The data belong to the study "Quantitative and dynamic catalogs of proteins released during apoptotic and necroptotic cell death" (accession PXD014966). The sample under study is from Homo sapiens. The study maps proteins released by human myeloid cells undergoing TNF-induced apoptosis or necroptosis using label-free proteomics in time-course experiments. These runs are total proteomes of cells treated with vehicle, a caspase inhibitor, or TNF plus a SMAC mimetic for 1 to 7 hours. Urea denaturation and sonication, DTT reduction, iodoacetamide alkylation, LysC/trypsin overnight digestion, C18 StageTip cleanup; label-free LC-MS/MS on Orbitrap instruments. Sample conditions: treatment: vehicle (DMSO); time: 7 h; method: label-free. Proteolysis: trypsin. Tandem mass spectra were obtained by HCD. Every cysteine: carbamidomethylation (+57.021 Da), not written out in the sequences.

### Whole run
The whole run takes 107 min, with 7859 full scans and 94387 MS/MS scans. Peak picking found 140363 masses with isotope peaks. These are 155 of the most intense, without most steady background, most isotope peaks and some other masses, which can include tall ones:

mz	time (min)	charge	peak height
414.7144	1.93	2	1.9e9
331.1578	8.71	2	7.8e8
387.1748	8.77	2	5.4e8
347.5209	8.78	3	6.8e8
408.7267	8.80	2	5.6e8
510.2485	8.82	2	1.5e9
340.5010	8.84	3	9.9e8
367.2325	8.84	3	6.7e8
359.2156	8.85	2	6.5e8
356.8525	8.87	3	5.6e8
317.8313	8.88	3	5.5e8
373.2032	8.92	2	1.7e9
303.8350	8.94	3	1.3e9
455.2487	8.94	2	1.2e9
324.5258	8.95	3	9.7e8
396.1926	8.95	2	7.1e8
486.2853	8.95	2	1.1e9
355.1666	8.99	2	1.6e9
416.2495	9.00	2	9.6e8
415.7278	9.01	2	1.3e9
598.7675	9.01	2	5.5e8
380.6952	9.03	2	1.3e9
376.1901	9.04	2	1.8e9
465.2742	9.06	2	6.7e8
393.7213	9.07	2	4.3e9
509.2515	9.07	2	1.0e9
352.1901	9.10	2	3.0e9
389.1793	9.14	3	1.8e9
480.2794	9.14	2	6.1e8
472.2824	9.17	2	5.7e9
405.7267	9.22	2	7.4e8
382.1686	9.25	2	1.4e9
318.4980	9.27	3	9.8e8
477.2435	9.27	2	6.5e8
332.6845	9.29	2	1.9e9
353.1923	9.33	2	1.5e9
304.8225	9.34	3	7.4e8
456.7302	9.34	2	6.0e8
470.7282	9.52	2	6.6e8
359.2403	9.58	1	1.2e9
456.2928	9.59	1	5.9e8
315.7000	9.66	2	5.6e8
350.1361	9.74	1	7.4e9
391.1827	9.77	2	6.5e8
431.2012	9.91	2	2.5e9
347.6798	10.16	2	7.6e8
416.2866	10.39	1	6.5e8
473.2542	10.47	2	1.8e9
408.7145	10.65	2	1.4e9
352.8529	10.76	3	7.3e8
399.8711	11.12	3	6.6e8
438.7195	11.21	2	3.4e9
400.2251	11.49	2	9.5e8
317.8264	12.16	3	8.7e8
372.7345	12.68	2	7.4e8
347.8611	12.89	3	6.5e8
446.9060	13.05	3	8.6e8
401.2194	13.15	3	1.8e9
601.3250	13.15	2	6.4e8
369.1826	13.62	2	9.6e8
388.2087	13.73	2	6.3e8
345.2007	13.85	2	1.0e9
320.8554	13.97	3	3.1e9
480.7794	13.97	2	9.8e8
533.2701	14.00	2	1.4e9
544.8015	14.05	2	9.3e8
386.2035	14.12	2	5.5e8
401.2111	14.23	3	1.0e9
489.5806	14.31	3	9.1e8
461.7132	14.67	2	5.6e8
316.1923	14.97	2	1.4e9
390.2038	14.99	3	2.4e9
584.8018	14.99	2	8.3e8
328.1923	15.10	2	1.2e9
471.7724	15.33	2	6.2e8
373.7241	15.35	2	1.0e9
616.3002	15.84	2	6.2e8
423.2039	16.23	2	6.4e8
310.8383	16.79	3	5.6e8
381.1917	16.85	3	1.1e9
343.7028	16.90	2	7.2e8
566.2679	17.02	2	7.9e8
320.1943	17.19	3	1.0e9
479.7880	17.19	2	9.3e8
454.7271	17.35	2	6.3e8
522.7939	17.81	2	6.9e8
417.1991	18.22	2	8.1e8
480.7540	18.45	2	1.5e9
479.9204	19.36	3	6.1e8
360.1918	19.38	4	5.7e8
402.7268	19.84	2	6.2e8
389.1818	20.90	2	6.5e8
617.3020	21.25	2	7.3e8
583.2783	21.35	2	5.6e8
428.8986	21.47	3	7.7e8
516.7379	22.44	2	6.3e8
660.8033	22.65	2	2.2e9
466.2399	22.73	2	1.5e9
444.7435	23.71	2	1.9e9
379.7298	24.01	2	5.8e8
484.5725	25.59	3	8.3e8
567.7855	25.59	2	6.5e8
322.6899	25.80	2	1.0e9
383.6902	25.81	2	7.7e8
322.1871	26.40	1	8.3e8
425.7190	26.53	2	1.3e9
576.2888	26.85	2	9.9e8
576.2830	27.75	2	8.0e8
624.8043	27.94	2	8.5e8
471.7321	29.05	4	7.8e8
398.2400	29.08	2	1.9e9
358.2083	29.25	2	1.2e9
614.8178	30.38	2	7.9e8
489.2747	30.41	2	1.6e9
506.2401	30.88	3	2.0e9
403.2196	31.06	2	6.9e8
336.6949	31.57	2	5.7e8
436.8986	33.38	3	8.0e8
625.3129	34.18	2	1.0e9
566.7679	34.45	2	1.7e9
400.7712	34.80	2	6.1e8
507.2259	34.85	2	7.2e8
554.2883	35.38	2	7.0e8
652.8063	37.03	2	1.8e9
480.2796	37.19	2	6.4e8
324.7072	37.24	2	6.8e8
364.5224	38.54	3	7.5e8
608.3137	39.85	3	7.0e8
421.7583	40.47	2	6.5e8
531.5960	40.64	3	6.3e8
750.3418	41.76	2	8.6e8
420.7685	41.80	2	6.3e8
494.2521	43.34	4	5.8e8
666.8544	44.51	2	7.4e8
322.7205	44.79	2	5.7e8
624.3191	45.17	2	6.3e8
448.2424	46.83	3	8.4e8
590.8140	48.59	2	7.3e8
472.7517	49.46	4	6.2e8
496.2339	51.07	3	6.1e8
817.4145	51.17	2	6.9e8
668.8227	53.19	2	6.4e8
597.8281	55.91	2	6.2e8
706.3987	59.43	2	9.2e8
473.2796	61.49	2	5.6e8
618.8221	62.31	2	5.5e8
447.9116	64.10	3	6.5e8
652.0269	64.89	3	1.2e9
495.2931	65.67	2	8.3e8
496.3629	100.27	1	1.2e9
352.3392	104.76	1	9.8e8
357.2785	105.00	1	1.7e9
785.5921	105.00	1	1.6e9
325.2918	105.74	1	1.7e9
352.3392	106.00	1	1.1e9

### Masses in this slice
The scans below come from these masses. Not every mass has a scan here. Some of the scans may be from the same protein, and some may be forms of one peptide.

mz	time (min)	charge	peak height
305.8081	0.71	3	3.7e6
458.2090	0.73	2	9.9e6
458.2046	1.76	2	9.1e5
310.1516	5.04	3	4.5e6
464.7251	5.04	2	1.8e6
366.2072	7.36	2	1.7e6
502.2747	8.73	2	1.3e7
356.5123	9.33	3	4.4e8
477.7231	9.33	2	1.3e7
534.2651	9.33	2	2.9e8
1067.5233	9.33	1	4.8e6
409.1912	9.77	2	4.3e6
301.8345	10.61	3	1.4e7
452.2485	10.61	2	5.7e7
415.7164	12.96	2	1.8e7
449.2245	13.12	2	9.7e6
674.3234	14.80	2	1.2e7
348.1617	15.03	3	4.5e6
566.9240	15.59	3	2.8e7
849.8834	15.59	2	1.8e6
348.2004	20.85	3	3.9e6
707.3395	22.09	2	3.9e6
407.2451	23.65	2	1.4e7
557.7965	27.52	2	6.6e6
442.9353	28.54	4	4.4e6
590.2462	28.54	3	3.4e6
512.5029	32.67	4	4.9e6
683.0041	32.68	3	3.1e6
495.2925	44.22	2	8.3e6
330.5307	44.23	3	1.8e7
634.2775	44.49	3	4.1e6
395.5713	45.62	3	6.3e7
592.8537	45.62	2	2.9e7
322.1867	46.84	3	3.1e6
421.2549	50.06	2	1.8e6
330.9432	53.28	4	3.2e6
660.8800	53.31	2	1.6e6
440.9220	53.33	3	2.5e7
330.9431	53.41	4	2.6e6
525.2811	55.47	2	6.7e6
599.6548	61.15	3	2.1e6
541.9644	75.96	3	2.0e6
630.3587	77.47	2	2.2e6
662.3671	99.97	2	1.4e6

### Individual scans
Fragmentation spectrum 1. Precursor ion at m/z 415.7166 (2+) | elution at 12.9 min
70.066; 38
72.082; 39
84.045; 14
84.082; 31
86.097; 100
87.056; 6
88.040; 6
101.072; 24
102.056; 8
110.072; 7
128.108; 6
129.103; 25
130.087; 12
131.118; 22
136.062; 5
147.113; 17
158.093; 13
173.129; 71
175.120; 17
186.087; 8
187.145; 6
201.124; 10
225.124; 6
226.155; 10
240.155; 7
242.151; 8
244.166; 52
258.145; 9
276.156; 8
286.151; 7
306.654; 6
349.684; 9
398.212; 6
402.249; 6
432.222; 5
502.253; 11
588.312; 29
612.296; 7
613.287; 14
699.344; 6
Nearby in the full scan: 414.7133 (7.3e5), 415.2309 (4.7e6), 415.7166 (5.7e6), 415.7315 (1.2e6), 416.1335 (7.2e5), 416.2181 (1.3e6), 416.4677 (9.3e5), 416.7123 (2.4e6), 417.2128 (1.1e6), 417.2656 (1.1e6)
Possible sequences: {"SIQPEEK": 0.98}
Peak annotations:
147.113: y1
276.156: y2
502.253: y4
201.124: b2
129.103: y1-H2O
130.087: y1-NH3
258.145: y2-H2O
612.296: y5-H2O
613.287: y5-NH3
306.654: y5-H2O²⁺
173.129: a2
242.151: internal IQ
70.066: imm. P
84.045: imm. E-H2O
84.082: imm. K-NH3
86.097: imm. L/I
101.072: imm. Q
102.056: imm. E

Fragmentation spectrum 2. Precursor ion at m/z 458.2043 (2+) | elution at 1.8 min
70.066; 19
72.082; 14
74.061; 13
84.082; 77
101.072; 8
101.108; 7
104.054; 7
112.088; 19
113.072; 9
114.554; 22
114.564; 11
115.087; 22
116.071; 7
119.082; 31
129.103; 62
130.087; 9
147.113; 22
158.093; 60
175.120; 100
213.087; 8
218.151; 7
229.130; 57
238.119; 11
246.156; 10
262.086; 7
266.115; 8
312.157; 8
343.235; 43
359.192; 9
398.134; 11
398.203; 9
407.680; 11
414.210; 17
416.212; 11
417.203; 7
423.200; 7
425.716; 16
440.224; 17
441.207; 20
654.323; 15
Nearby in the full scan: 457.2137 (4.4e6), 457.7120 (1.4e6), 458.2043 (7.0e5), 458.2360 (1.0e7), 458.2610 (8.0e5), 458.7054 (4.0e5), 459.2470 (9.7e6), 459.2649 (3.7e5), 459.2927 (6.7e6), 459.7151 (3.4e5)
Possible sequences: {"TCGPEHSK": 0.90}
Peak annotations:
147.113: y1
654.323: y6
407.680: y7²⁺
262.086: b2
129.103: y1-H2O
130.087: y1-NH3
74.061: a1
70.066: imm. P
84.082: imm. K-NH3
101.108: imm. K

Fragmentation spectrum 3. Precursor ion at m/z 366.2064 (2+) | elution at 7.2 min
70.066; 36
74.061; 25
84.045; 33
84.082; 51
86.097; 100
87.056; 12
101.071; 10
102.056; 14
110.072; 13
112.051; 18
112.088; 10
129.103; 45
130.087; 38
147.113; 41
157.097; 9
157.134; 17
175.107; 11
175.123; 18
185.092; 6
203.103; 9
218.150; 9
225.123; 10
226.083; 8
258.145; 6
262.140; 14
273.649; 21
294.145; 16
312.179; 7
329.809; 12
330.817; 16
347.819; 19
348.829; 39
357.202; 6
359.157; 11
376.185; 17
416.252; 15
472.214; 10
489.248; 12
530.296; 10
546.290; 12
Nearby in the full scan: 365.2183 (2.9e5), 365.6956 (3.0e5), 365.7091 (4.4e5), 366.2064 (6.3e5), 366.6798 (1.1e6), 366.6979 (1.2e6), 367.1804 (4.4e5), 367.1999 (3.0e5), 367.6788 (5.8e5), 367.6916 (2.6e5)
Possible sequences: {"KGAAQEK": 0.50}
Peak annotations:
147.113: y1
546.290: y5
273.649: y5²⁺
129.103: y1-H2O
130.087: y1-NH3
258.145: y2-H2O
357.202: precursor-H2O²⁺
84.045: imm. E-H2O
84.082: imm. K-NH3
101.071: imm. Q
102.056: imm. E

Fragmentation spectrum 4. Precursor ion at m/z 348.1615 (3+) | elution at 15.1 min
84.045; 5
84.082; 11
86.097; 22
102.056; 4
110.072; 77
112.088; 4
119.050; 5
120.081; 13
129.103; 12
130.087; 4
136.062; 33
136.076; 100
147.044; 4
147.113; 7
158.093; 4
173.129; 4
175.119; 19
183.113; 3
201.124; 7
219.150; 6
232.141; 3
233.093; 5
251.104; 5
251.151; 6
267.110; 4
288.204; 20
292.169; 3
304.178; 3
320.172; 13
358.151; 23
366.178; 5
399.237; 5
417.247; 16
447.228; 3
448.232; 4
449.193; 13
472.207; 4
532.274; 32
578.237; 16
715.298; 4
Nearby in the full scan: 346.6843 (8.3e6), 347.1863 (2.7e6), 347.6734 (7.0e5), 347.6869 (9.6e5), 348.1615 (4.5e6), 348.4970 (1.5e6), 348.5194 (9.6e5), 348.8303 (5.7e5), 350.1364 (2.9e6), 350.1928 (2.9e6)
Possible sequences: {"VDLHEGCGR": 0.99}
Peak annotations:
175.119: y1
232.141: y2
449.193: y4
578.237: y5
715.298: y6
358.151: y6²⁺
472.207: y8²⁺
158.093: y1-NH3
366.178: internal DLH
84.045: imm. E-H2O
86.097: imm. L/I
102.056: imm. E
110.072: imm. H
112.088: imm. R-NH3

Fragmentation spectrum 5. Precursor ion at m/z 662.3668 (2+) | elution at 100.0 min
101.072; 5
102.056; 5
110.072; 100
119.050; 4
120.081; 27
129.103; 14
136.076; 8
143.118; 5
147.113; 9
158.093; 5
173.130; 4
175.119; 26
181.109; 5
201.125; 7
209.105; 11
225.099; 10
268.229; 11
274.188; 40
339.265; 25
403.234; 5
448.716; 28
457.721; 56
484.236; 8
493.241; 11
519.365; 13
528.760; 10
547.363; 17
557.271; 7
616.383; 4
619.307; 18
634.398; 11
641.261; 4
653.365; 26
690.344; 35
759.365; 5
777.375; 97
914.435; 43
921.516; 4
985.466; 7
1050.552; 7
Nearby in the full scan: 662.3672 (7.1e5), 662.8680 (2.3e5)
Possible sequences: {"[Myristoyl]-GAAHSASEEVR": 0.90}
Peak annotations:
175.119: y1
274.188: y2
403.234: y3
619.307: y5
690.344: y6
777.375: y7
914.435: y8
457.721: y8²⁺
985.466: y9
493.241: y9²⁺
528.760: y10²⁺
268.229: b1
339.265: b2
547.363: b4
634.398: b5
921.516: b8
1050.552: b9
158.093: y1-NH3
759.365: y7-H2O
448.716: y8-H2O²⁺
484.236: y9-H2O²⁺
616.383: b5-H2O
519.365: a4
653.365: precursor-H2O²⁺
181.109: internal AH-CO
209.105: internal AH
225.099: internal HS
102.056: imm. E
110.072: imm. H

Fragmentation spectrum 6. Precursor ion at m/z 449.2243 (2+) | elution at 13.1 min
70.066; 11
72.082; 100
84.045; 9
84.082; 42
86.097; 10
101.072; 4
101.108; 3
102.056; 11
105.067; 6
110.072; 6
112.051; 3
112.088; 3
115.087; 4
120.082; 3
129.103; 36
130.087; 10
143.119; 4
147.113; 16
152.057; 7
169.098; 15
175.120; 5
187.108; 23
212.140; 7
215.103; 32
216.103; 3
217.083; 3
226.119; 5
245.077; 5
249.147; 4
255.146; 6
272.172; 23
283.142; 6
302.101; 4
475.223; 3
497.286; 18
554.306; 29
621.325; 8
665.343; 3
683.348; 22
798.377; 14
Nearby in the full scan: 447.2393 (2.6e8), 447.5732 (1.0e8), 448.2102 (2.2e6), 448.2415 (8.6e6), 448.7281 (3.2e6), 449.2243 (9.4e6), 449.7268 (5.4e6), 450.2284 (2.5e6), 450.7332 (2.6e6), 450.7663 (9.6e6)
Possible sequences: {"VDEGPQPR": 0.99}
Peak annotations:
175.120: y1
272.172: y2
497.286: y4
249.147: y4²⁺
554.306: y5
683.348: y6
798.377: y7
215.103: b2
255.146: y2-NH3
665.343: y6-H2O
187.108: a2
217.083: internal DE-CO
226.119: internal PQ
245.077: internal DE
283.142: internal GPQ
302.101: internal DEG
70.066: imm. P
72.082: imm. V
84.045: imm. E-H2O
101.072: imm. Q
102.056: imm. E
112.088: imm. R-NH3

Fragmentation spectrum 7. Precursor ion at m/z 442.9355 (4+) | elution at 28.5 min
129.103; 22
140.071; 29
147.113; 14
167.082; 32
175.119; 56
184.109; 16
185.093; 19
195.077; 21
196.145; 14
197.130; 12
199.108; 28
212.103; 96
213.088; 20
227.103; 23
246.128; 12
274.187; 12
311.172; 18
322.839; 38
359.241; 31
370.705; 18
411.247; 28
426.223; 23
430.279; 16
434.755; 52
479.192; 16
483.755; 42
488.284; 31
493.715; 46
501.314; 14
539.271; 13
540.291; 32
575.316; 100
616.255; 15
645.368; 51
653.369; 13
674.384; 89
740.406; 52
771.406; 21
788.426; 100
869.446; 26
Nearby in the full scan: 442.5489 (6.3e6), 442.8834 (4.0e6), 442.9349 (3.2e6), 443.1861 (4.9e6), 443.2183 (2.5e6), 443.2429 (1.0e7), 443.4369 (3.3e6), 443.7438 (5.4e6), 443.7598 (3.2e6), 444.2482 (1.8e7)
Possible sequences: {"NEEHCLPCLHGCDK": 0.90}
Peak annotations:
147.113: y1
479.192: y4
616.255: y5
493.715: y8²⁺
129.103: y1-H2O
Probably mixed in: ETEPESLEHVR/3 at m/z 442.55, with y1 175.119, y2 274.187, y3 411.247, y4 540.291, y5 653.369, y6 740.406, y7 869.446

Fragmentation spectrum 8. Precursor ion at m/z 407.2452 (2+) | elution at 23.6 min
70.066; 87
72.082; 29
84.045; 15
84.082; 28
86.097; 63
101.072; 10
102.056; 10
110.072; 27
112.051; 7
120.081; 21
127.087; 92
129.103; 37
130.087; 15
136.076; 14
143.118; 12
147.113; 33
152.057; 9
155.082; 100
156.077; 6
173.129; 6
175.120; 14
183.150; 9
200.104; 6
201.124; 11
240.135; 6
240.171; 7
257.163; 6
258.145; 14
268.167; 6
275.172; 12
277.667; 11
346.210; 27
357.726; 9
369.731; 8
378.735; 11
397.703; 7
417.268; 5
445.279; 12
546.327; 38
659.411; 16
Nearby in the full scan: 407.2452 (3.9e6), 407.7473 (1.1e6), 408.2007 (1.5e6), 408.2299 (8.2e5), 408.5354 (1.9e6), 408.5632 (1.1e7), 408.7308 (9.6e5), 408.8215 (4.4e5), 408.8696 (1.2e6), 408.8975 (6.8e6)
Possible sequences: {"GPLTVAQK": 0.99}
Peak annotations:
147.113: y1
275.172: y2
346.210: y3
445.279: y4
546.327: y5
659.411: y6
378.735: y7²⁺
155.082: b2
268.167: b3
129.103: y1-H2O
130.087: y1-NH3
257.163: y2-H2O
258.145: y2-NH3
369.731: y7-H2O²⁺
127.087: a2
240.171: a3
173.129: internal TV-CO
200.104: internal AQ
201.124: internal TV
70.066: imm. P
72.082: imm. V
84.045: imm. Q-NH3
84.082: imm. K-NH3
86.097: imm. L/I
101.072: imm. Q

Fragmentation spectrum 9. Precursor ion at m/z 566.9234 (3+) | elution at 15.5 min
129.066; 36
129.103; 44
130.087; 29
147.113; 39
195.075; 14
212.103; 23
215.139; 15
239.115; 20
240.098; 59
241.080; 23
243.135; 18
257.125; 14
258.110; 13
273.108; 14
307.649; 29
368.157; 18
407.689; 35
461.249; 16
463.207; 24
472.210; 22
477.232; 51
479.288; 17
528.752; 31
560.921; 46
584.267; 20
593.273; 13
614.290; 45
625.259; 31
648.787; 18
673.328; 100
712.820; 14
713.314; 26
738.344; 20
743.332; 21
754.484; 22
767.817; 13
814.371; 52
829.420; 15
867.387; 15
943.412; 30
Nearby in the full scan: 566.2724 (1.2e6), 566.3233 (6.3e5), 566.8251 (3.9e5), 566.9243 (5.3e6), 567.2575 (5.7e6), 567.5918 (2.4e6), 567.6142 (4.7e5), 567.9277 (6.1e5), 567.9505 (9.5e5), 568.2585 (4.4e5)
Possible sequences: {"QQQEELEAEHGTGDK": 0.99}
Peak annotations:
147.113: y1
477.232: y5
614.290: y6
307.649: y6²⁺
743.332: y7
814.371: y8
407.689: y8²⁺
943.412: y9
472.210: y9²⁺
528.752: y10²⁺
593.273: y11²⁺
257.125: b2
129.103: y1-H2O
130.087: y1-NH3
463.207: y9-H2O²⁺
584.267: y11-H2O²⁺
648.787: y12-H2O²⁺
712.820: y13-H2O²⁺
713.314: y13-NH3²⁺
240.098: b2-NH3
368.157: b3-NH3
625.259: b5-H2O
738.344: b6-H2O
867.387: b7-H2O
767.817: b14-H2O²⁺
560.921: precursor-H2O³⁺
215.139: internal EL-CO
243.135: internal EL
258.110: internal QE

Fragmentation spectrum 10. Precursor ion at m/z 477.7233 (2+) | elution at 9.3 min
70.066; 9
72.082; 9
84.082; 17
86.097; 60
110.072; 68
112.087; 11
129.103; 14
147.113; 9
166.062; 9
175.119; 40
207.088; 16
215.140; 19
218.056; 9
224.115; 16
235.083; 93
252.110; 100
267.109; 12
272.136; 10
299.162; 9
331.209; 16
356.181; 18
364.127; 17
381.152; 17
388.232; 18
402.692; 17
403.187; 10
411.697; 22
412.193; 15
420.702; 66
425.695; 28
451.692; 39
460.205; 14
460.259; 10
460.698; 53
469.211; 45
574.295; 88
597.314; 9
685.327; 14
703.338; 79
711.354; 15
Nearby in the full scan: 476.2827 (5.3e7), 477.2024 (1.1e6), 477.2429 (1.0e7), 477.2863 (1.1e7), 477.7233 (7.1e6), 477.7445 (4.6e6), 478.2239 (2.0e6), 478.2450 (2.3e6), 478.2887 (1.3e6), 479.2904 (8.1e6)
Possible sequences: {"NHEGEVNR": 0.99}
Peak annotations:
175.119: y1
388.232: y3
574.295: y5
703.338: y6
420.702: y7²⁺
252.110: b2
381.152: b3
272.136: y2-NH3
685.327: y6-H2O
411.697: y7-H2O²⁺
412.193: y7-NH3²⁺
235.083: b2-NH3
364.127: b3-NH3
224.115: a2
469.211: precursor-NH3²⁺
267.109: internal HE
72.082: imm. V
110.072: imm. H
112.087: imm. R-NH3

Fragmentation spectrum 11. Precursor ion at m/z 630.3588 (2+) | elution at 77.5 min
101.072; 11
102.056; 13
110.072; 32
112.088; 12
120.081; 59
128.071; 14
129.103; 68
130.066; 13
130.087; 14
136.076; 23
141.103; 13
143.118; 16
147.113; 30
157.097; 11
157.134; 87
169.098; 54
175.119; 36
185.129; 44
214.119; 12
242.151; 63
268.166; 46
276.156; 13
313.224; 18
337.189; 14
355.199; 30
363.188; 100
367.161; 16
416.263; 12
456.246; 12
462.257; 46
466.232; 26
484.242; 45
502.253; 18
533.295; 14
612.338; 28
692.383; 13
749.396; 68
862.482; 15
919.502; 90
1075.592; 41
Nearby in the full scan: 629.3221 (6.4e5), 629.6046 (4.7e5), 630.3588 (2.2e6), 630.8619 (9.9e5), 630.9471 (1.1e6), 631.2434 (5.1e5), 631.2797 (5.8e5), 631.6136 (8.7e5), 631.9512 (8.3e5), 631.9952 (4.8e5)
Possible sequences: {"AIGVGLGFELQR": 0.99}
Peak annotations:
175.119: y1
416.263: y3
749.396: y6
862.482: y7
919.502: y8
1075.592: y10
185.129: b2
242.151: b3
157.134: a2
129.103: internal GV-CO
157.097: internal GV
214.119: internal GVG
101.072: imm. Q
102.056: imm. E
112.088: imm. R-NH3
120.081: imm. F

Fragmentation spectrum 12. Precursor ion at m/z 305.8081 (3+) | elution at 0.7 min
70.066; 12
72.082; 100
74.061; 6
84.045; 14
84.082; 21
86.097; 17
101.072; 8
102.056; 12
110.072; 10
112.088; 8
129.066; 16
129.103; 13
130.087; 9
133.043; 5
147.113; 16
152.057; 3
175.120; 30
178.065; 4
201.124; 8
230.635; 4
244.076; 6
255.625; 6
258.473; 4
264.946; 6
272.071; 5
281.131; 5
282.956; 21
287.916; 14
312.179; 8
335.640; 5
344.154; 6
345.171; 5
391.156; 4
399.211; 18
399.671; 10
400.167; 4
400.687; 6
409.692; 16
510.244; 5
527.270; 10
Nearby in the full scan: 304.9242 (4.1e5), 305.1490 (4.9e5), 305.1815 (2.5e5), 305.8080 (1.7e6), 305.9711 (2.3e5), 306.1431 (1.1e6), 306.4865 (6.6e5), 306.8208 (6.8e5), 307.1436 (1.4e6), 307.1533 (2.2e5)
Possible sequences: {"VECQSHR": 0.99}
Peak annotations:
175.120: y1
312.179: y2
399.211: y3
527.270: y4
344.154: y5²⁺
510.244: y4-NH3
255.625: y4-NH3²⁺
335.640: y5-NH3²⁺
399.671: y6-H2O²⁺
201.124: a2
72.082: imm. V
84.045: imm. E-H2O
101.072: imm. Q
102.056: imm. E
110.072: imm. H
112.088: imm. R-NH3
133.043: imm. C(cam)

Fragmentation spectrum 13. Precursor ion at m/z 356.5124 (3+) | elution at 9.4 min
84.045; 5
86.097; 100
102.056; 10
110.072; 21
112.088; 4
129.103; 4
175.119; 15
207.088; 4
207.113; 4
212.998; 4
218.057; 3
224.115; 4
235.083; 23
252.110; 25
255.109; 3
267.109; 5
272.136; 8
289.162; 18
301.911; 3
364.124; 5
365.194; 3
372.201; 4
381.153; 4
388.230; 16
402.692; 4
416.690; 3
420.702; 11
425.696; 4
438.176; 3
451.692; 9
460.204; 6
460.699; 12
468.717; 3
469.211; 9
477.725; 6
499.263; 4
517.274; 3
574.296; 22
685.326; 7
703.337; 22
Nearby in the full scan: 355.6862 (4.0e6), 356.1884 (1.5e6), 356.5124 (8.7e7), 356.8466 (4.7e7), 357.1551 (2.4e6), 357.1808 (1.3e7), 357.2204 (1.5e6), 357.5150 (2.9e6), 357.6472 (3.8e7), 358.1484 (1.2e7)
Relative to scan 10, the neutral mass is about 113.08 Da heavier. The two peak together, so the shorter may have broken off the longer in the ion source. The peaks in common include scan 10's y1, y3, y5, y6 and y7²⁺. Moved by the same mass: scan 10's b2 to 365.194 (b3 here).
Possible sequences: {"INHEGEVNR": 0.99}
Peak annotations:
175.119: y1
289.162: y2
388.230: y3
517.274: y4
574.296: y5
703.337: y6
420.702: y7²⁺
477.725: y8²⁺
365.194: b3
272.136: y2-NH3
499.263: y4-H2O
685.326: y6-H2O
468.717: y8-H2O²⁺
469.211: y8-NH3²⁺
224.115: internal NH-CO
252.110: internal NH
267.109: internal HE
381.153: internal NHE
438.176: internal NHEG
84.045: imm. E-H2O
86.097: imm. L/I
102.056: imm. E
110.072: imm. H
112.088: imm. R-NH3

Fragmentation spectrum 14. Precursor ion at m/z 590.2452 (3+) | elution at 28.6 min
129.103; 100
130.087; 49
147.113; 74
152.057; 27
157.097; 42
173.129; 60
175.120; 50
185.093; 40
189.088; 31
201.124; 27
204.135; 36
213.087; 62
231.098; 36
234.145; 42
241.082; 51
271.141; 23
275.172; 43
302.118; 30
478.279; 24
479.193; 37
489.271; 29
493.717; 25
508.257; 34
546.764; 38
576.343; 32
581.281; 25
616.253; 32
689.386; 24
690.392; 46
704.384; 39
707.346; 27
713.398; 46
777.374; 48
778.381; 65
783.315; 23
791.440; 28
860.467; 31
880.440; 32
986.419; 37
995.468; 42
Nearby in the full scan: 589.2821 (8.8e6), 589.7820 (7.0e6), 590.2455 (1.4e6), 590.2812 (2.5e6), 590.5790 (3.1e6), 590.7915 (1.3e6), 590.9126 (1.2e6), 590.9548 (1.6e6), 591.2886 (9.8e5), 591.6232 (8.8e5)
The same neutral mass as scan 7, at another charge and at about the same time. Shared peaks include that scan's y1, y4, y5 and y8²⁺.
Possible sequences: {"NEEHCLPCLHGCDK": 0.90}
Peak annotations:
147.113: y1
479.193: y4
616.253: y5
986.419: y8
493.717: y8²⁺
783.315: b6
129.103: y1-H2O
130.087: y1-NH3
231.098: y4-H2O²⁺

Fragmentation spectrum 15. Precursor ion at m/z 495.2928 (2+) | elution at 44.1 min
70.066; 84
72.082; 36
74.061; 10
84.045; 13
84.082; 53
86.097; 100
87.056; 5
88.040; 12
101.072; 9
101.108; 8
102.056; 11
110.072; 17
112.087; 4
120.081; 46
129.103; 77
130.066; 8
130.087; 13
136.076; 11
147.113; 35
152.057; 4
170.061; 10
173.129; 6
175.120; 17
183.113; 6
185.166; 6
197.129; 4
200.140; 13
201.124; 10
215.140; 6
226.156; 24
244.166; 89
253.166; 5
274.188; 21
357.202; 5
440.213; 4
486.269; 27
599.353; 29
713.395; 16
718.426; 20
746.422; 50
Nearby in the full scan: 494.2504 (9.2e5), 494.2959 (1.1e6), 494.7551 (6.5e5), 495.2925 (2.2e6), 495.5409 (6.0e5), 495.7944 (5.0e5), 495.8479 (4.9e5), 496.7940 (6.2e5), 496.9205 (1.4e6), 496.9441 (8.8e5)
Possible sequences: {"LRTDLFPK": 0.99}
Peak annotations:
147.113: y1
244.166: y2
486.269: b4
599.353: b5
746.422: b6
129.103: y1-H2O
130.087: y1-NH3
226.156: y2-H2O
253.166: b2-NH3
718.426: a6
70.066: imm. P
74.061: imm. T
84.082: imm. K-NH3
86.097: imm. L/I
88.040: imm. D
101.108: imm. K
112.087: imm. R-NH3
120.081: imm. F

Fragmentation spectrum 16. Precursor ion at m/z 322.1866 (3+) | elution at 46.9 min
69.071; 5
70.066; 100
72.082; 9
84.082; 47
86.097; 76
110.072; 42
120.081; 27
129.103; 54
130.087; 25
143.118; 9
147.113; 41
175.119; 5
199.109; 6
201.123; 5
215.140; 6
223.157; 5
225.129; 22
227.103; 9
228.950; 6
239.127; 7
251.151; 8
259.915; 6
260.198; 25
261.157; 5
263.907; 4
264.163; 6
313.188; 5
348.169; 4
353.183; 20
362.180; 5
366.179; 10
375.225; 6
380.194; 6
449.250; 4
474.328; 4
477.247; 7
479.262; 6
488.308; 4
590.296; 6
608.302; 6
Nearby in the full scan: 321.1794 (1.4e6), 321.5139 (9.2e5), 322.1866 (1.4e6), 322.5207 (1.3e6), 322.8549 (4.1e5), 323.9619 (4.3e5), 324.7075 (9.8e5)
Possible sequences: {"PELHLDIK": 0.99}
Peak annotations:
147.113: y1
260.198: y2
375.225: y3
488.308: y4
313.188: y5²⁺
227.103: b2
477.247: b4
239.127: b4²⁺
353.183: b6²⁺
129.103: y1-H2O
130.087: y1-NH3
199.109: a2
449.250: a4
223.157: internal LH-CO
251.151: internal LH
366.179: internal HLD
380.194: internal ELH
479.262: internal LHLD
70.066: imm. P
84.082: imm. K-NH3
86.097: imm. L/I
110.072: imm. H

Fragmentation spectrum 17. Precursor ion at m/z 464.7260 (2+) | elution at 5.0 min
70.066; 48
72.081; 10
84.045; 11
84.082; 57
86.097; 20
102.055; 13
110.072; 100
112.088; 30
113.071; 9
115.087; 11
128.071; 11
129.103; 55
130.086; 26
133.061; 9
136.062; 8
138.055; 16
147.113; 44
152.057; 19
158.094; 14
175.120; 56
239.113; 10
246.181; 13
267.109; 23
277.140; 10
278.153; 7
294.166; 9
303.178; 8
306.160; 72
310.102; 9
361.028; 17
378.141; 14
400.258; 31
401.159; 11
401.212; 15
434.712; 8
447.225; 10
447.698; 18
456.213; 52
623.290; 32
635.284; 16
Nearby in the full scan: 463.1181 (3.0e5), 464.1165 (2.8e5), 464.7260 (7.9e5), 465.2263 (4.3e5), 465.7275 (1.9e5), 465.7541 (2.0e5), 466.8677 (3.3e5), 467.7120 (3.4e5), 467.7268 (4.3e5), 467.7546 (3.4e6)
Possible sequences: {"HREAEMR": 0.90}
Peak annotations:
175.120: y1
306.160: y2
635.284: y5
294.166: b2
623.290: b5
158.094: y1-NH3
277.140: b2-NH3
239.113: b4-NH3²⁺
456.213: precursor-NH3²⁺
84.045: imm. E-H2O
102.055: imm. E
110.072: imm. H
112.088: imm. R-NH3

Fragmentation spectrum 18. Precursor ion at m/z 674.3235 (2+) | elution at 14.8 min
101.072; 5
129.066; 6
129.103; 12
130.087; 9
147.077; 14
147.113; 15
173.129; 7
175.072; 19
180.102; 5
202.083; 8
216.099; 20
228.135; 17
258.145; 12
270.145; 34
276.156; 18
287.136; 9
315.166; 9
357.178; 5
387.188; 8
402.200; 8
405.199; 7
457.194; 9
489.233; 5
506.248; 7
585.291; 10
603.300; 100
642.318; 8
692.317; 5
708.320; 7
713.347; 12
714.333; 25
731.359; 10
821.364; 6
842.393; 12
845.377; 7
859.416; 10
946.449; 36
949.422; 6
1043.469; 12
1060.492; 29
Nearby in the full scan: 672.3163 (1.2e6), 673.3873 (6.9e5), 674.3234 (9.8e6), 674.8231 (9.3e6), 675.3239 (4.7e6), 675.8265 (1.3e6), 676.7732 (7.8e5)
Possible sequences: {"SSLNSQQPTEEK": 0.99}
Peak annotations:
147.113: y1
276.156: y2
405.199: y3
506.248: y4
603.300: y5
731.359: y6
859.416: y7
946.449: y8
1060.492: y9
175.072: b2
402.200: b4
489.233: b5
129.103: y1-H2O
130.087: y1-NH3
258.145: y2-H2O
387.188: y3-H2O
585.291: y5-H2O
713.347: y6-H2O
714.333: y6-NH3
357.178: y6-H2O²⁺
1043.469: y9-NH3
270.145: b3-H2O
147.077: a2
202.083: internal NS
216.099: internal SQ
228.135: internal LN
315.166: internal SLN
457.194: internal PTEE
101.072: imm. Q

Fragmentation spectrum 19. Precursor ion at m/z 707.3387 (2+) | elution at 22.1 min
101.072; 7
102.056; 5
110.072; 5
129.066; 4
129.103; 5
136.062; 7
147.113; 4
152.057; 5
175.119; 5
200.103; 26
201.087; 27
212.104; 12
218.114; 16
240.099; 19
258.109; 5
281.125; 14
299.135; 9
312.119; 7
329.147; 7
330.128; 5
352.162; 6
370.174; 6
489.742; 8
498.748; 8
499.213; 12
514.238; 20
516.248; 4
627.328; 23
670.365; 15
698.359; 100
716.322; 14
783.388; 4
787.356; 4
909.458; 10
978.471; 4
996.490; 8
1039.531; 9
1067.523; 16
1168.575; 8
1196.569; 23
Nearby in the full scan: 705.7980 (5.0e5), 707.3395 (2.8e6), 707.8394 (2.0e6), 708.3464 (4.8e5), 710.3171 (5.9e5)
Possible sequences: {"RNQDLAPNSAEQA": 0.99}
Peak annotations:
218.114: y2
716.322: y7
787.356: y8
514.238: b4
627.328: b5
698.359: b6
909.458: b8
996.490: b9
498.748: b9²⁺
1067.523: b10
1196.569: b11
200.103: y2-H2O
201.087: y2-NH3
329.147: y3-H2O
330.128: y3-NH3
978.471: b9-H2O
489.742: b9-H2O²⁺
670.365: a6
1039.531: a10
1168.575: a11
212.104: internal PN
240.099: internal EQ-H2O
258.109: internal EQ
281.125: internal PNS-H2O
299.135: internal PNS
370.174: internal APNS
499.213: internal PNSAE
101.072: imm. Q
102.056: imm. E

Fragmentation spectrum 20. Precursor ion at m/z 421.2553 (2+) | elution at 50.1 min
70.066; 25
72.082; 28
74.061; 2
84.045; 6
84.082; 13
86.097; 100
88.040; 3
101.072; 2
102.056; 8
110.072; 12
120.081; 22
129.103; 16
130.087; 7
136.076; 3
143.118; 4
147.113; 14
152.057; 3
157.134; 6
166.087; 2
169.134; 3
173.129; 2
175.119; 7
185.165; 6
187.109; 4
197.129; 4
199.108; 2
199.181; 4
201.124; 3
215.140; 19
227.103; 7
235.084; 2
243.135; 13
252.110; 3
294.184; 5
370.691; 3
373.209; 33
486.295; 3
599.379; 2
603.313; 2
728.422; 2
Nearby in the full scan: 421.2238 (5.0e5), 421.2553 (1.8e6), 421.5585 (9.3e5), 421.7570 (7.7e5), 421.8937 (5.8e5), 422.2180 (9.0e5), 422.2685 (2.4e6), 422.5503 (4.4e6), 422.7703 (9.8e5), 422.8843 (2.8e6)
Possible sequences: {"LELLEPK": 0.90, "IEIPLEK": 0.05}
More than one peptide fits the precursor and some of the fragments.
Peak annotations for the leading candidate:
147.113: y1
373.209: y3
486.295: y4
599.379: y5
728.422: y6
243.135: b2
129.103: y1-H2O
130.087: y1-NH3
215.140: a2
199.108: internal EP-CO
227.103: internal EP
70.066: imm. P
84.045: imm. E-H2O
84.082: imm. K-NH3
86.097: imm. L/I
102.056: imm. E

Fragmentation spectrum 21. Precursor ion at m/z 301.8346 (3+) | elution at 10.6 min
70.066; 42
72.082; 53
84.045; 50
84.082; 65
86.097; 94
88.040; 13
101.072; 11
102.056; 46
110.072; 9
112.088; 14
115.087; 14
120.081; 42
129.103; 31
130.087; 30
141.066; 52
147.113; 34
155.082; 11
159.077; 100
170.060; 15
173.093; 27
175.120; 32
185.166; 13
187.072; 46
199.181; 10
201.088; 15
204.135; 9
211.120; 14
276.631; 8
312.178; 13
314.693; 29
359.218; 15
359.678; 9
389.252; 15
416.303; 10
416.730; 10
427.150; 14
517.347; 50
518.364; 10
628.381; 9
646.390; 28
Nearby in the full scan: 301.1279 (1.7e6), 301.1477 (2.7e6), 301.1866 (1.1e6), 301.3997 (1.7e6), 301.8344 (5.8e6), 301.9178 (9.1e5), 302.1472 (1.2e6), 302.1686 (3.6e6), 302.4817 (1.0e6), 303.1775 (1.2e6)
Possible sequences: {"ADAETLRK": 0.99}
Peak annotations:
147.113: y1
416.303: y3
517.347: y4
646.390: y5
359.218: y6²⁺
416.730: y7²⁺
187.072: b2
129.103: y1-H2O
130.087: y1-NH3
628.381: y5-H2O
314.693: y5-H2O²⁺
159.077: a2
173.093: internal AE-CO
201.088: internal AE
84.045: imm. E-H2O
84.082: imm. K-NH3
86.097: imm. L/I
88.040: imm. D
102.056: imm. E
112.088: imm. R-NH3

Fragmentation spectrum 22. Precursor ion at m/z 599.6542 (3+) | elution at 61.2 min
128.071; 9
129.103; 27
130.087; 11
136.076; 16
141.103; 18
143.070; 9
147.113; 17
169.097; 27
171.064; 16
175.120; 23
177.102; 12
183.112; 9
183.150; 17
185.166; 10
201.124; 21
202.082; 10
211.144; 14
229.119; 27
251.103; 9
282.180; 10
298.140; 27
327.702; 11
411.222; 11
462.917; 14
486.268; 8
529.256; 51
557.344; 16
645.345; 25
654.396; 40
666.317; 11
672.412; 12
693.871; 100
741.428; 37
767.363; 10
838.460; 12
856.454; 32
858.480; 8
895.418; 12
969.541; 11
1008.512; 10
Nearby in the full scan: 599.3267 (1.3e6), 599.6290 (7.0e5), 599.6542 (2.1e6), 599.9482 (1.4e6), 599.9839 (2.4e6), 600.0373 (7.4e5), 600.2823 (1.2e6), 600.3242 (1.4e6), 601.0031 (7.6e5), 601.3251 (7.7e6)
Possible sequences: {"LPAEPPALLQTHPPCR": 0.99}
Peak annotations:
175.120: y1
529.256: y4
666.317: y5
767.363: y6
895.418: y7
1008.512: y8
645.345: y11²⁺
693.871: y12²⁺
211.144: b2
282.180: b3
411.222: b4
183.150: a2
298.140: internal PAE
Probably mixed in: LDIDSPPITAR/2 at m/z 599.33, with b2 229.119, y5 557.344, y6 654.396, y7 741.428, y8 856.454, y9 969.541

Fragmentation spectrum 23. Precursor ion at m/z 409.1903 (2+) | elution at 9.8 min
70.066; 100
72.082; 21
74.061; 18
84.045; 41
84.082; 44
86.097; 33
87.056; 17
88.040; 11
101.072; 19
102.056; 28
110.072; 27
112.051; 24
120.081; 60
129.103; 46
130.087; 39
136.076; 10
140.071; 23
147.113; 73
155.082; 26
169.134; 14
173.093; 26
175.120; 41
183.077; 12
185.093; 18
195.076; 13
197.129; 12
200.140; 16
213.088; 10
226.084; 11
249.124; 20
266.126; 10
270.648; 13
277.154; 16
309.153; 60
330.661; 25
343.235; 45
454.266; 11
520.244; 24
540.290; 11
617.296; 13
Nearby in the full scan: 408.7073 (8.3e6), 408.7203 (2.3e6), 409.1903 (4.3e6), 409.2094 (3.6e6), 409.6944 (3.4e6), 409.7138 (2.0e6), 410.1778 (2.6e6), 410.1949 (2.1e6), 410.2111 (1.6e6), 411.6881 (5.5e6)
Possible sequences: no confident match

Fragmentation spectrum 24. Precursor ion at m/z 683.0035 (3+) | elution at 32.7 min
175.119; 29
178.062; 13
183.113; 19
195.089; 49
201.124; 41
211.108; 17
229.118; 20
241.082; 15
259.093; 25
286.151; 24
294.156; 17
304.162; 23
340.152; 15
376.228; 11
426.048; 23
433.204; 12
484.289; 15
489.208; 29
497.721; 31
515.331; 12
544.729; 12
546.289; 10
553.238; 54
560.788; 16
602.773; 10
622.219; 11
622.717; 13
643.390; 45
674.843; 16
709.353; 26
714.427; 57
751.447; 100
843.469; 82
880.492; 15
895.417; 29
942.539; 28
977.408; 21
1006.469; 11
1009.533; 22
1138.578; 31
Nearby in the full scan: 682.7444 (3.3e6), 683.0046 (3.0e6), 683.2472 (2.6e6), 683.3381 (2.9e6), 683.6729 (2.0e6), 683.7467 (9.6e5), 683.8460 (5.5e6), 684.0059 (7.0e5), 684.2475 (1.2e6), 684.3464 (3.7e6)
Possible sequences: {"GHVSSHDEQQVEAGAVQLR": 0.99}
Peak annotations:
175.119: y1
515.331: y4
643.390: y6
714.427: y7
843.469: y8
942.539: y9
195.089: b2
294.156: b3
977.408: b9
489.208: b9²⁺
553.238: b10²⁺
602.773: b11²⁺
544.729: b10-NH3²⁺
Probably mixed in: EVEEEPGIHSLK/2 at m/z 683.85, with b2 229.118, y4 484.289, y7 751.447, y8 880.492, y9 1009.533, y10 1138.578

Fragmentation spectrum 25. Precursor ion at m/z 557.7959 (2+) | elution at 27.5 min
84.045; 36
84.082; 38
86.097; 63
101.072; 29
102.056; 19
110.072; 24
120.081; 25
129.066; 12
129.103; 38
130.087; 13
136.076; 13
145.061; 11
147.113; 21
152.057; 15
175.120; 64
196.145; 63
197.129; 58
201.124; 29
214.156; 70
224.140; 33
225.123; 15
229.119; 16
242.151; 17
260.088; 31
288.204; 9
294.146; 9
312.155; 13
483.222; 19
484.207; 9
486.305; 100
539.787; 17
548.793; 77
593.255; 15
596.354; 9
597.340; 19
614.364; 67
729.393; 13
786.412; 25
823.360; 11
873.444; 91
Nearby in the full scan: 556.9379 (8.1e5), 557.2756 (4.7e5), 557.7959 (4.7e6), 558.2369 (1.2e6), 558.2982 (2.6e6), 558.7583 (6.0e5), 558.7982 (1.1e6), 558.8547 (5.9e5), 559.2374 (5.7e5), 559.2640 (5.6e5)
Possible sequences: {"QLSGDQPTIR": 0.99}
Peak annotations:
175.120: y1
288.204: y2
486.305: y4
614.364: y5
729.393: y6
786.412: y7
873.444: y8
242.151: b2
596.354: y5-H2O
597.340: y5-NH3
224.140: b2-H2O
225.123: b2-NH3
312.155: b3-NH3
483.222: b5-H2O
484.207: b5-NH3
101.072: a1
214.156: a2
548.793: precursor-H2O²⁺
145.061: internal SG
201.124: internal LS
260.088: internal SGD
84.045: imm. Q-NH3
86.097: imm. L/I

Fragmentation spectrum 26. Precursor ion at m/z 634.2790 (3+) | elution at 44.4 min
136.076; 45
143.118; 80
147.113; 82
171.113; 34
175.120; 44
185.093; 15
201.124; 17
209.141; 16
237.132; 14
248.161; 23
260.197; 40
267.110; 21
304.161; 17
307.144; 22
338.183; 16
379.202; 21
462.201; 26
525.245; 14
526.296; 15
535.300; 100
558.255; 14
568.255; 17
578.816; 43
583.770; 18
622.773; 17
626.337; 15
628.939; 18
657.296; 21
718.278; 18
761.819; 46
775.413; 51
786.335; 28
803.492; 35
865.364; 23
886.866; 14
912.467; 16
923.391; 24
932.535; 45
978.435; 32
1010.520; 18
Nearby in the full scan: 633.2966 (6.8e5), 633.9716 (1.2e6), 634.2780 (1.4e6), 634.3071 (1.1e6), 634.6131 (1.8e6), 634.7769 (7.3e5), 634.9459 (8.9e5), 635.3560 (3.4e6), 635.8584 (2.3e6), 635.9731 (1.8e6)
Possible sequences: {"KGDQCEFLHEYDMTK": 0.99}
Peak annotations:
147.113: y1
248.161: y2
379.202: y3
657.296: y5
786.335: y6
923.391: y7
462.201: y7²⁺
886.866: y14²⁺
718.278: b6
978.435: b8
558.255: b9²⁺
622.773: b10²⁺
761.819: b12²⁺
583.770: y9-NH3²⁺
136.076: imm. Y

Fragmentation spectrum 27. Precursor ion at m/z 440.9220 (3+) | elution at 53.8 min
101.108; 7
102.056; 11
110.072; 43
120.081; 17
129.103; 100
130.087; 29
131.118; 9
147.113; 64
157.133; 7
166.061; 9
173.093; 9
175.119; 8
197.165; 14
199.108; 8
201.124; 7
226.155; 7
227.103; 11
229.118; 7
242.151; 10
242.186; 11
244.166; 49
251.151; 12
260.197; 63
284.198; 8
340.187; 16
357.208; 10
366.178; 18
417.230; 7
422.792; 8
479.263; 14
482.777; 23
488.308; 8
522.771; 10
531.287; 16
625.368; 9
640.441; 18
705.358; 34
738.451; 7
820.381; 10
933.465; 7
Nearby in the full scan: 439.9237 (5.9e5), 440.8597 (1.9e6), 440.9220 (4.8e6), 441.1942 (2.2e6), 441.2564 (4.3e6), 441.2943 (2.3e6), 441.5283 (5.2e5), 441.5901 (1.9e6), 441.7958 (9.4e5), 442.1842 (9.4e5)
Compared with scan 16, this peptide measures about 356.21 Da heavier. The peaks in common include that scan's y1, y2 and y4. Moved by the same mass, divided by the ion's charge: scan 16's b4²⁺ to 417.230 (b7²⁺ here), b6²⁺ to 531.287 (b9²⁺ here).
Possible sequences: {"KLDPELHLDIK": 0.99}
Peak annotations:
147.113: y1
260.197: y2
488.308: y4
625.368: y5
738.451: y6
482.777: y8²⁺
242.186: b2
417.230: b7²⁺
531.287: b9²⁺
129.103: y1-H2O
130.087: y1-NH3
340.187: b3-NH3
522.771: b9-NH3²⁺
101.108: a1
199.108: internal PE-CO
201.124: internal LD-CO
227.103: internal PE
229.118: internal LD
251.151: internal LH
366.178: internal HLD
479.263: internal LHLD
705.358: internal PELHLD
102.056: imm. E
110.072: imm. H

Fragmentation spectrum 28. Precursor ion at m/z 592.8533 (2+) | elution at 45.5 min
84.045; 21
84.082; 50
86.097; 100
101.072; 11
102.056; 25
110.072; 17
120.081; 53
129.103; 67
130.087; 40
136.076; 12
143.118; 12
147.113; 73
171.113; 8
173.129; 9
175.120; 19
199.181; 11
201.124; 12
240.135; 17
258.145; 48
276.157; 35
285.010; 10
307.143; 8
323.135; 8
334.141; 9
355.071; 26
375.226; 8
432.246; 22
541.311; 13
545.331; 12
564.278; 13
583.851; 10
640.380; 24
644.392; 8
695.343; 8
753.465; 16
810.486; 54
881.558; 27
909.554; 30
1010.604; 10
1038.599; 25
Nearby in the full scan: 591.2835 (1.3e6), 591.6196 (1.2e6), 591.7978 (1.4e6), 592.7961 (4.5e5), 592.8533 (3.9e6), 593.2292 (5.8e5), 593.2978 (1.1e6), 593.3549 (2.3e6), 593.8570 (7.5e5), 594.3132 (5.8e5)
Possible sequences: {"GRDIVVLGVEK": 0.99}
Peak annotations:
147.113: y1
276.157: y2
375.226: y3
432.246: y4
545.331: y5
541.311: b5
640.380: b6
753.465: b7
810.486: b8
909.554: b9
1038.599: b10
129.103: y1-H2O
130.087: y1-NH3
258.145: y2-H2O
881.558: a9
1010.604: a10
583.851: precursor-H2O²⁺
143.118: internal LG-CO
171.113: internal LG
84.045: imm. E-H2O
84.082: imm. K-NH3
86.097: imm. L/I
102.056: imm. E

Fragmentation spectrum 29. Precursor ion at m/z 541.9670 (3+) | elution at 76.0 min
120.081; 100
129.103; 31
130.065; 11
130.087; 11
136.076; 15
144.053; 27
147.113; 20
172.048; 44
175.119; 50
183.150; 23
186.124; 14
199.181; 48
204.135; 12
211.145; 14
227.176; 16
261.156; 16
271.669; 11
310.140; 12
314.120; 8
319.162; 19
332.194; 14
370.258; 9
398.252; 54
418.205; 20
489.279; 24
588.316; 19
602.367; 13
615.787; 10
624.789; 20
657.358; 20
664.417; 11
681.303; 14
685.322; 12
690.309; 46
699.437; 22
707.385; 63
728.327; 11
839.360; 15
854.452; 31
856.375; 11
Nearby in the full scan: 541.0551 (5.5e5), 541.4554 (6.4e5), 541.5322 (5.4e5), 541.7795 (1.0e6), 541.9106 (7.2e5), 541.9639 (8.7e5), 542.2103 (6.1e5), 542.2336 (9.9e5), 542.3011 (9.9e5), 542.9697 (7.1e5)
Possible sequences: {"RLQPPDFIDPLANK": 0.99}
Peak annotations:
147.113: y1
261.156: y2
332.194: y3
271.669: y5²⁺
657.358: y6
398.252: b3
707.385: b6
854.452: b7
129.103: y1-H2O
130.087: y1-NH3
370.258: a3
310.140: internal PPD
685.322: internal PPDFID
120.081: imm. F

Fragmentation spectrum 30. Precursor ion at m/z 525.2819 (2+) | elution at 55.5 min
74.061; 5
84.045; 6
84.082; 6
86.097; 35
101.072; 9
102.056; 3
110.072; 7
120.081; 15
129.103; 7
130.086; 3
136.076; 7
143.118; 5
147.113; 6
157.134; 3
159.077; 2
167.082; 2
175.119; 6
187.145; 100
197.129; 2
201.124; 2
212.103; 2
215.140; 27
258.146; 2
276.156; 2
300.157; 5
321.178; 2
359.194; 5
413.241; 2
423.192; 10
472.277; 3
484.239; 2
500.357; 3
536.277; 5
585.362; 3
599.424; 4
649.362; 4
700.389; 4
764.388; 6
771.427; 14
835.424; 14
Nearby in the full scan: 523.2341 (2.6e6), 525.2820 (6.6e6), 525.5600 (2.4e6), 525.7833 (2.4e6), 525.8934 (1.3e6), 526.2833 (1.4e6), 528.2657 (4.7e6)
Possible sequences: {"TLADIIM[Oxidation]EK": 0.99}
Peak annotations:
147.113: y1
276.156: y2
423.192: y3
536.277: y4
649.362: y5
764.388: y6
835.424: y7
215.140: b2
129.103: y1-H2O
130.086: y1-NH3
258.146: y2-H2O
359.194: y3-CH4SO
472.277: y4-CH4SO
585.362: y5-CH4SO
700.389: y6-CH4SO
771.427: y7-CH4SO
197.129: b2-H2O
74.061: a1
187.145: a2
300.157: internal LAD
413.241: internal LADI
84.045: imm. E-H2O
84.082: imm. K-NH3
86.097: imm. L/I
102.056: imm. E

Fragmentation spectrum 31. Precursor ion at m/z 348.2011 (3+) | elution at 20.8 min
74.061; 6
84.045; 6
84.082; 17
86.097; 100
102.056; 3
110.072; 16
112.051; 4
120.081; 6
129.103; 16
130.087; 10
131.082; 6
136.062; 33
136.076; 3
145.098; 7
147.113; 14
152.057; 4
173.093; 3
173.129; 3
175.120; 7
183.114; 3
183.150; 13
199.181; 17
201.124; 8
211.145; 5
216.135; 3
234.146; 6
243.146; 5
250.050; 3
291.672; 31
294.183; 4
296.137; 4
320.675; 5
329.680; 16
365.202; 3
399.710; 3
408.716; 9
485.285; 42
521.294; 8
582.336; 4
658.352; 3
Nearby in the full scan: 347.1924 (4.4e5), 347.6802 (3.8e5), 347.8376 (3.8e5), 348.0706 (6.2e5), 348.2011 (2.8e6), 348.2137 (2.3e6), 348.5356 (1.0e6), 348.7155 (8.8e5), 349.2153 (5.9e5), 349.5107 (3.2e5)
Possible sequences: {"LISAHSSLSK": 0.99}
Peak annotations:
147.113: y1
74.061: y1²⁺
234.146: y2
521.294: y5
658.352: y6
329.680: y6²⁺
365.202: y7²⁺
408.716: y8²⁺
129.103: y1-H2O
130.087: y1-NH3
216.135: y2-H2O
320.675: y6-H2O²⁺
399.710: y8-H2O²⁺
199.181: a2
173.129: internal IS-CO
183.114: internal IS-H2O
201.124: internal IS
296.137: internal SAH
84.082: imm. K-NH3
86.097: imm. L/I
110.072: imm. H

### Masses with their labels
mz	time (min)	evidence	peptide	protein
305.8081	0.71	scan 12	VECQSHR	PSMA7
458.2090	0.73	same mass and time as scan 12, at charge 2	VECQSHR	PSMA7
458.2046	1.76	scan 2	TCGPEHSK	OGFR
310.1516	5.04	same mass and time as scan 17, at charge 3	HREAEMR	PDCD5
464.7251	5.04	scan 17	HREAEMR	PDCD5
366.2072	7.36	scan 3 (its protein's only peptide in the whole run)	KGAAQEK (only a guess)	MYCBPAP, if the peptide is right (rests on one peptide)
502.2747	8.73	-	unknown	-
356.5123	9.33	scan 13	INHEGEVNR	RBBP7 (or a close relative)
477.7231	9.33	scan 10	NHEGEVNR	RBBP7 (or a close relative)
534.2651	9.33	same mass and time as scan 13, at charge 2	INHEGEVNR	RBBP7 (or a close relative)
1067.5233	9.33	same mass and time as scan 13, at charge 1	INHEGEVNR	RBBP7 (or a close relative)
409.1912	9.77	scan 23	unknown	-
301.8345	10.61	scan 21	ADAETLRK	ANXA5
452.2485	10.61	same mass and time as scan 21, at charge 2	ADAETLRK	ANXA5
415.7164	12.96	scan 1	SIQPEEK	AASDHPPT
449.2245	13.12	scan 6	VDEGPQPR	OGFR
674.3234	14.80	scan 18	SSLNSQQPTEEK	MYCBP2
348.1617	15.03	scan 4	VDLHEGCGR	MYCBP2
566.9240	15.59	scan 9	QQQEELEAEHGTGDK	BYSL
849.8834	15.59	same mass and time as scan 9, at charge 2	QQQEELEAEHGTGDK	BYSL
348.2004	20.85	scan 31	LISAHSSLSK	MYCBP2
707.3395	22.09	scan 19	RNQDLAPNSAEQA	ILF2
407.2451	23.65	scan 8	GPLTVAQK	EXOSC10
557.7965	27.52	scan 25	QLSGDQPTIR	TESC
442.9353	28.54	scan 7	NEEHCLPCLHGCDK	MYCBP2
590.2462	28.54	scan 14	NEEHCLPCLHGCDK	MYCBP2
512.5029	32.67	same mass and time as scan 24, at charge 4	GHVSSHDEQQVEAGAVQLR	AKAP1
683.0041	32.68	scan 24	GHVSSHDEQQVEAGAVQLR	AKAP1
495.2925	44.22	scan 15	LRTDLFPK	SRGN
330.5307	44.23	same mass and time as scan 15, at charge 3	LRTDLFPK	SRGN
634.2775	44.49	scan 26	KGDQCEFLHEYDMTK	CPSF4
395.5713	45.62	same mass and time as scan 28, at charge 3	GRDIVVLGVEK	PSMA7
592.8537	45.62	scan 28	GRDIVVLGVEK	PSMA7
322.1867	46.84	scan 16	PELHLDIK	ILF2
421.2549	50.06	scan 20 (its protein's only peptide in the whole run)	LELLEPK	VPS39 (rests on one peptide)
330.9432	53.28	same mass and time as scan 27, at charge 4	KLDPELHLDIK	ILF2
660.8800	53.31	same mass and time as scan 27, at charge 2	KLDPELHLDIK	ILF2
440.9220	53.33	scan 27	KLDPELHLDIK	ILF2
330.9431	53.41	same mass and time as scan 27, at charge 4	KLDPELHLDIK	ILF2
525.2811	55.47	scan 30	TLADIIM[Oxidation]EK	BYSL
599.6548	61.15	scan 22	LPAEPPALLQTHPPCR	AKAP1
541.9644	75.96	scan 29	RLQPPDFIDPLANK	ELL
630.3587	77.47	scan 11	AIGVGLGFELQR	AASDHPPT
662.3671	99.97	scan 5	[Myristoyl]-GAAHSASEEVR	TESC

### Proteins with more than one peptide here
- Scans 1 and 11: 2 peptides of L-aminoadipate-semialdehyde dehydrogenase-phosphopantetheinyl transferase (AASDHPPT, Q9NRN7). These scans cover residues 39-45 and 186-197 of its 309 residues.
- Scans 2 and 6: 2 peptides of Opioid growth factor receptor (OGFR, Q9NZT2). These scans cover residues 329-336 and 341-348 of its 677 residues.
- Scans 4, 7, 14, 18 and 31: 4 peptides of E3 ubiquitin-protein ligase MYCBP2 (MYCBP2, O75592). These scans cover residues 3070-3081, 3525-3534, 4312-4320 and 4402-4415 of its 4678 residues.
- Scans 5 and 25: 2 peptides of Calcineurin B homologous protein 3 (TESC, Q96BS2). These scans cover residues 2-12 and 34-43 of its 214 residues.
- Scans 9 and 30: 2 peptides of Bystin (BYSL, Q13895). These scans cover residues 64-78 and 146-154 of its 437 residues.
- Scans 10 and 13: 2 peptides of Histone-binding protein RBBP7 (RBBP7, Q16576). These scans cover residues 120-128 of its 425 residues. Each could also come from a close relative.
- Scans 12 and 28: 2 peptides of Proteasome subunit alpha type-7 (PSMA7, O14818). These scans cover residues 37-47 and 89-95 of its 248 residues.
- Scans 16, 19 and 27: 3 peptides of Interleukin enhancer-binding factor 2 (ILF2, Q12905). These scans cover residues 60-72 and 186-196 of its 390 residues.
- Scans 22 and 24: 2 peptides of A-kinase anchor protein 1, mitochondrial (AKAP1, Q92667). These scans cover residues 31-49 and 88-103 of its 903 residues.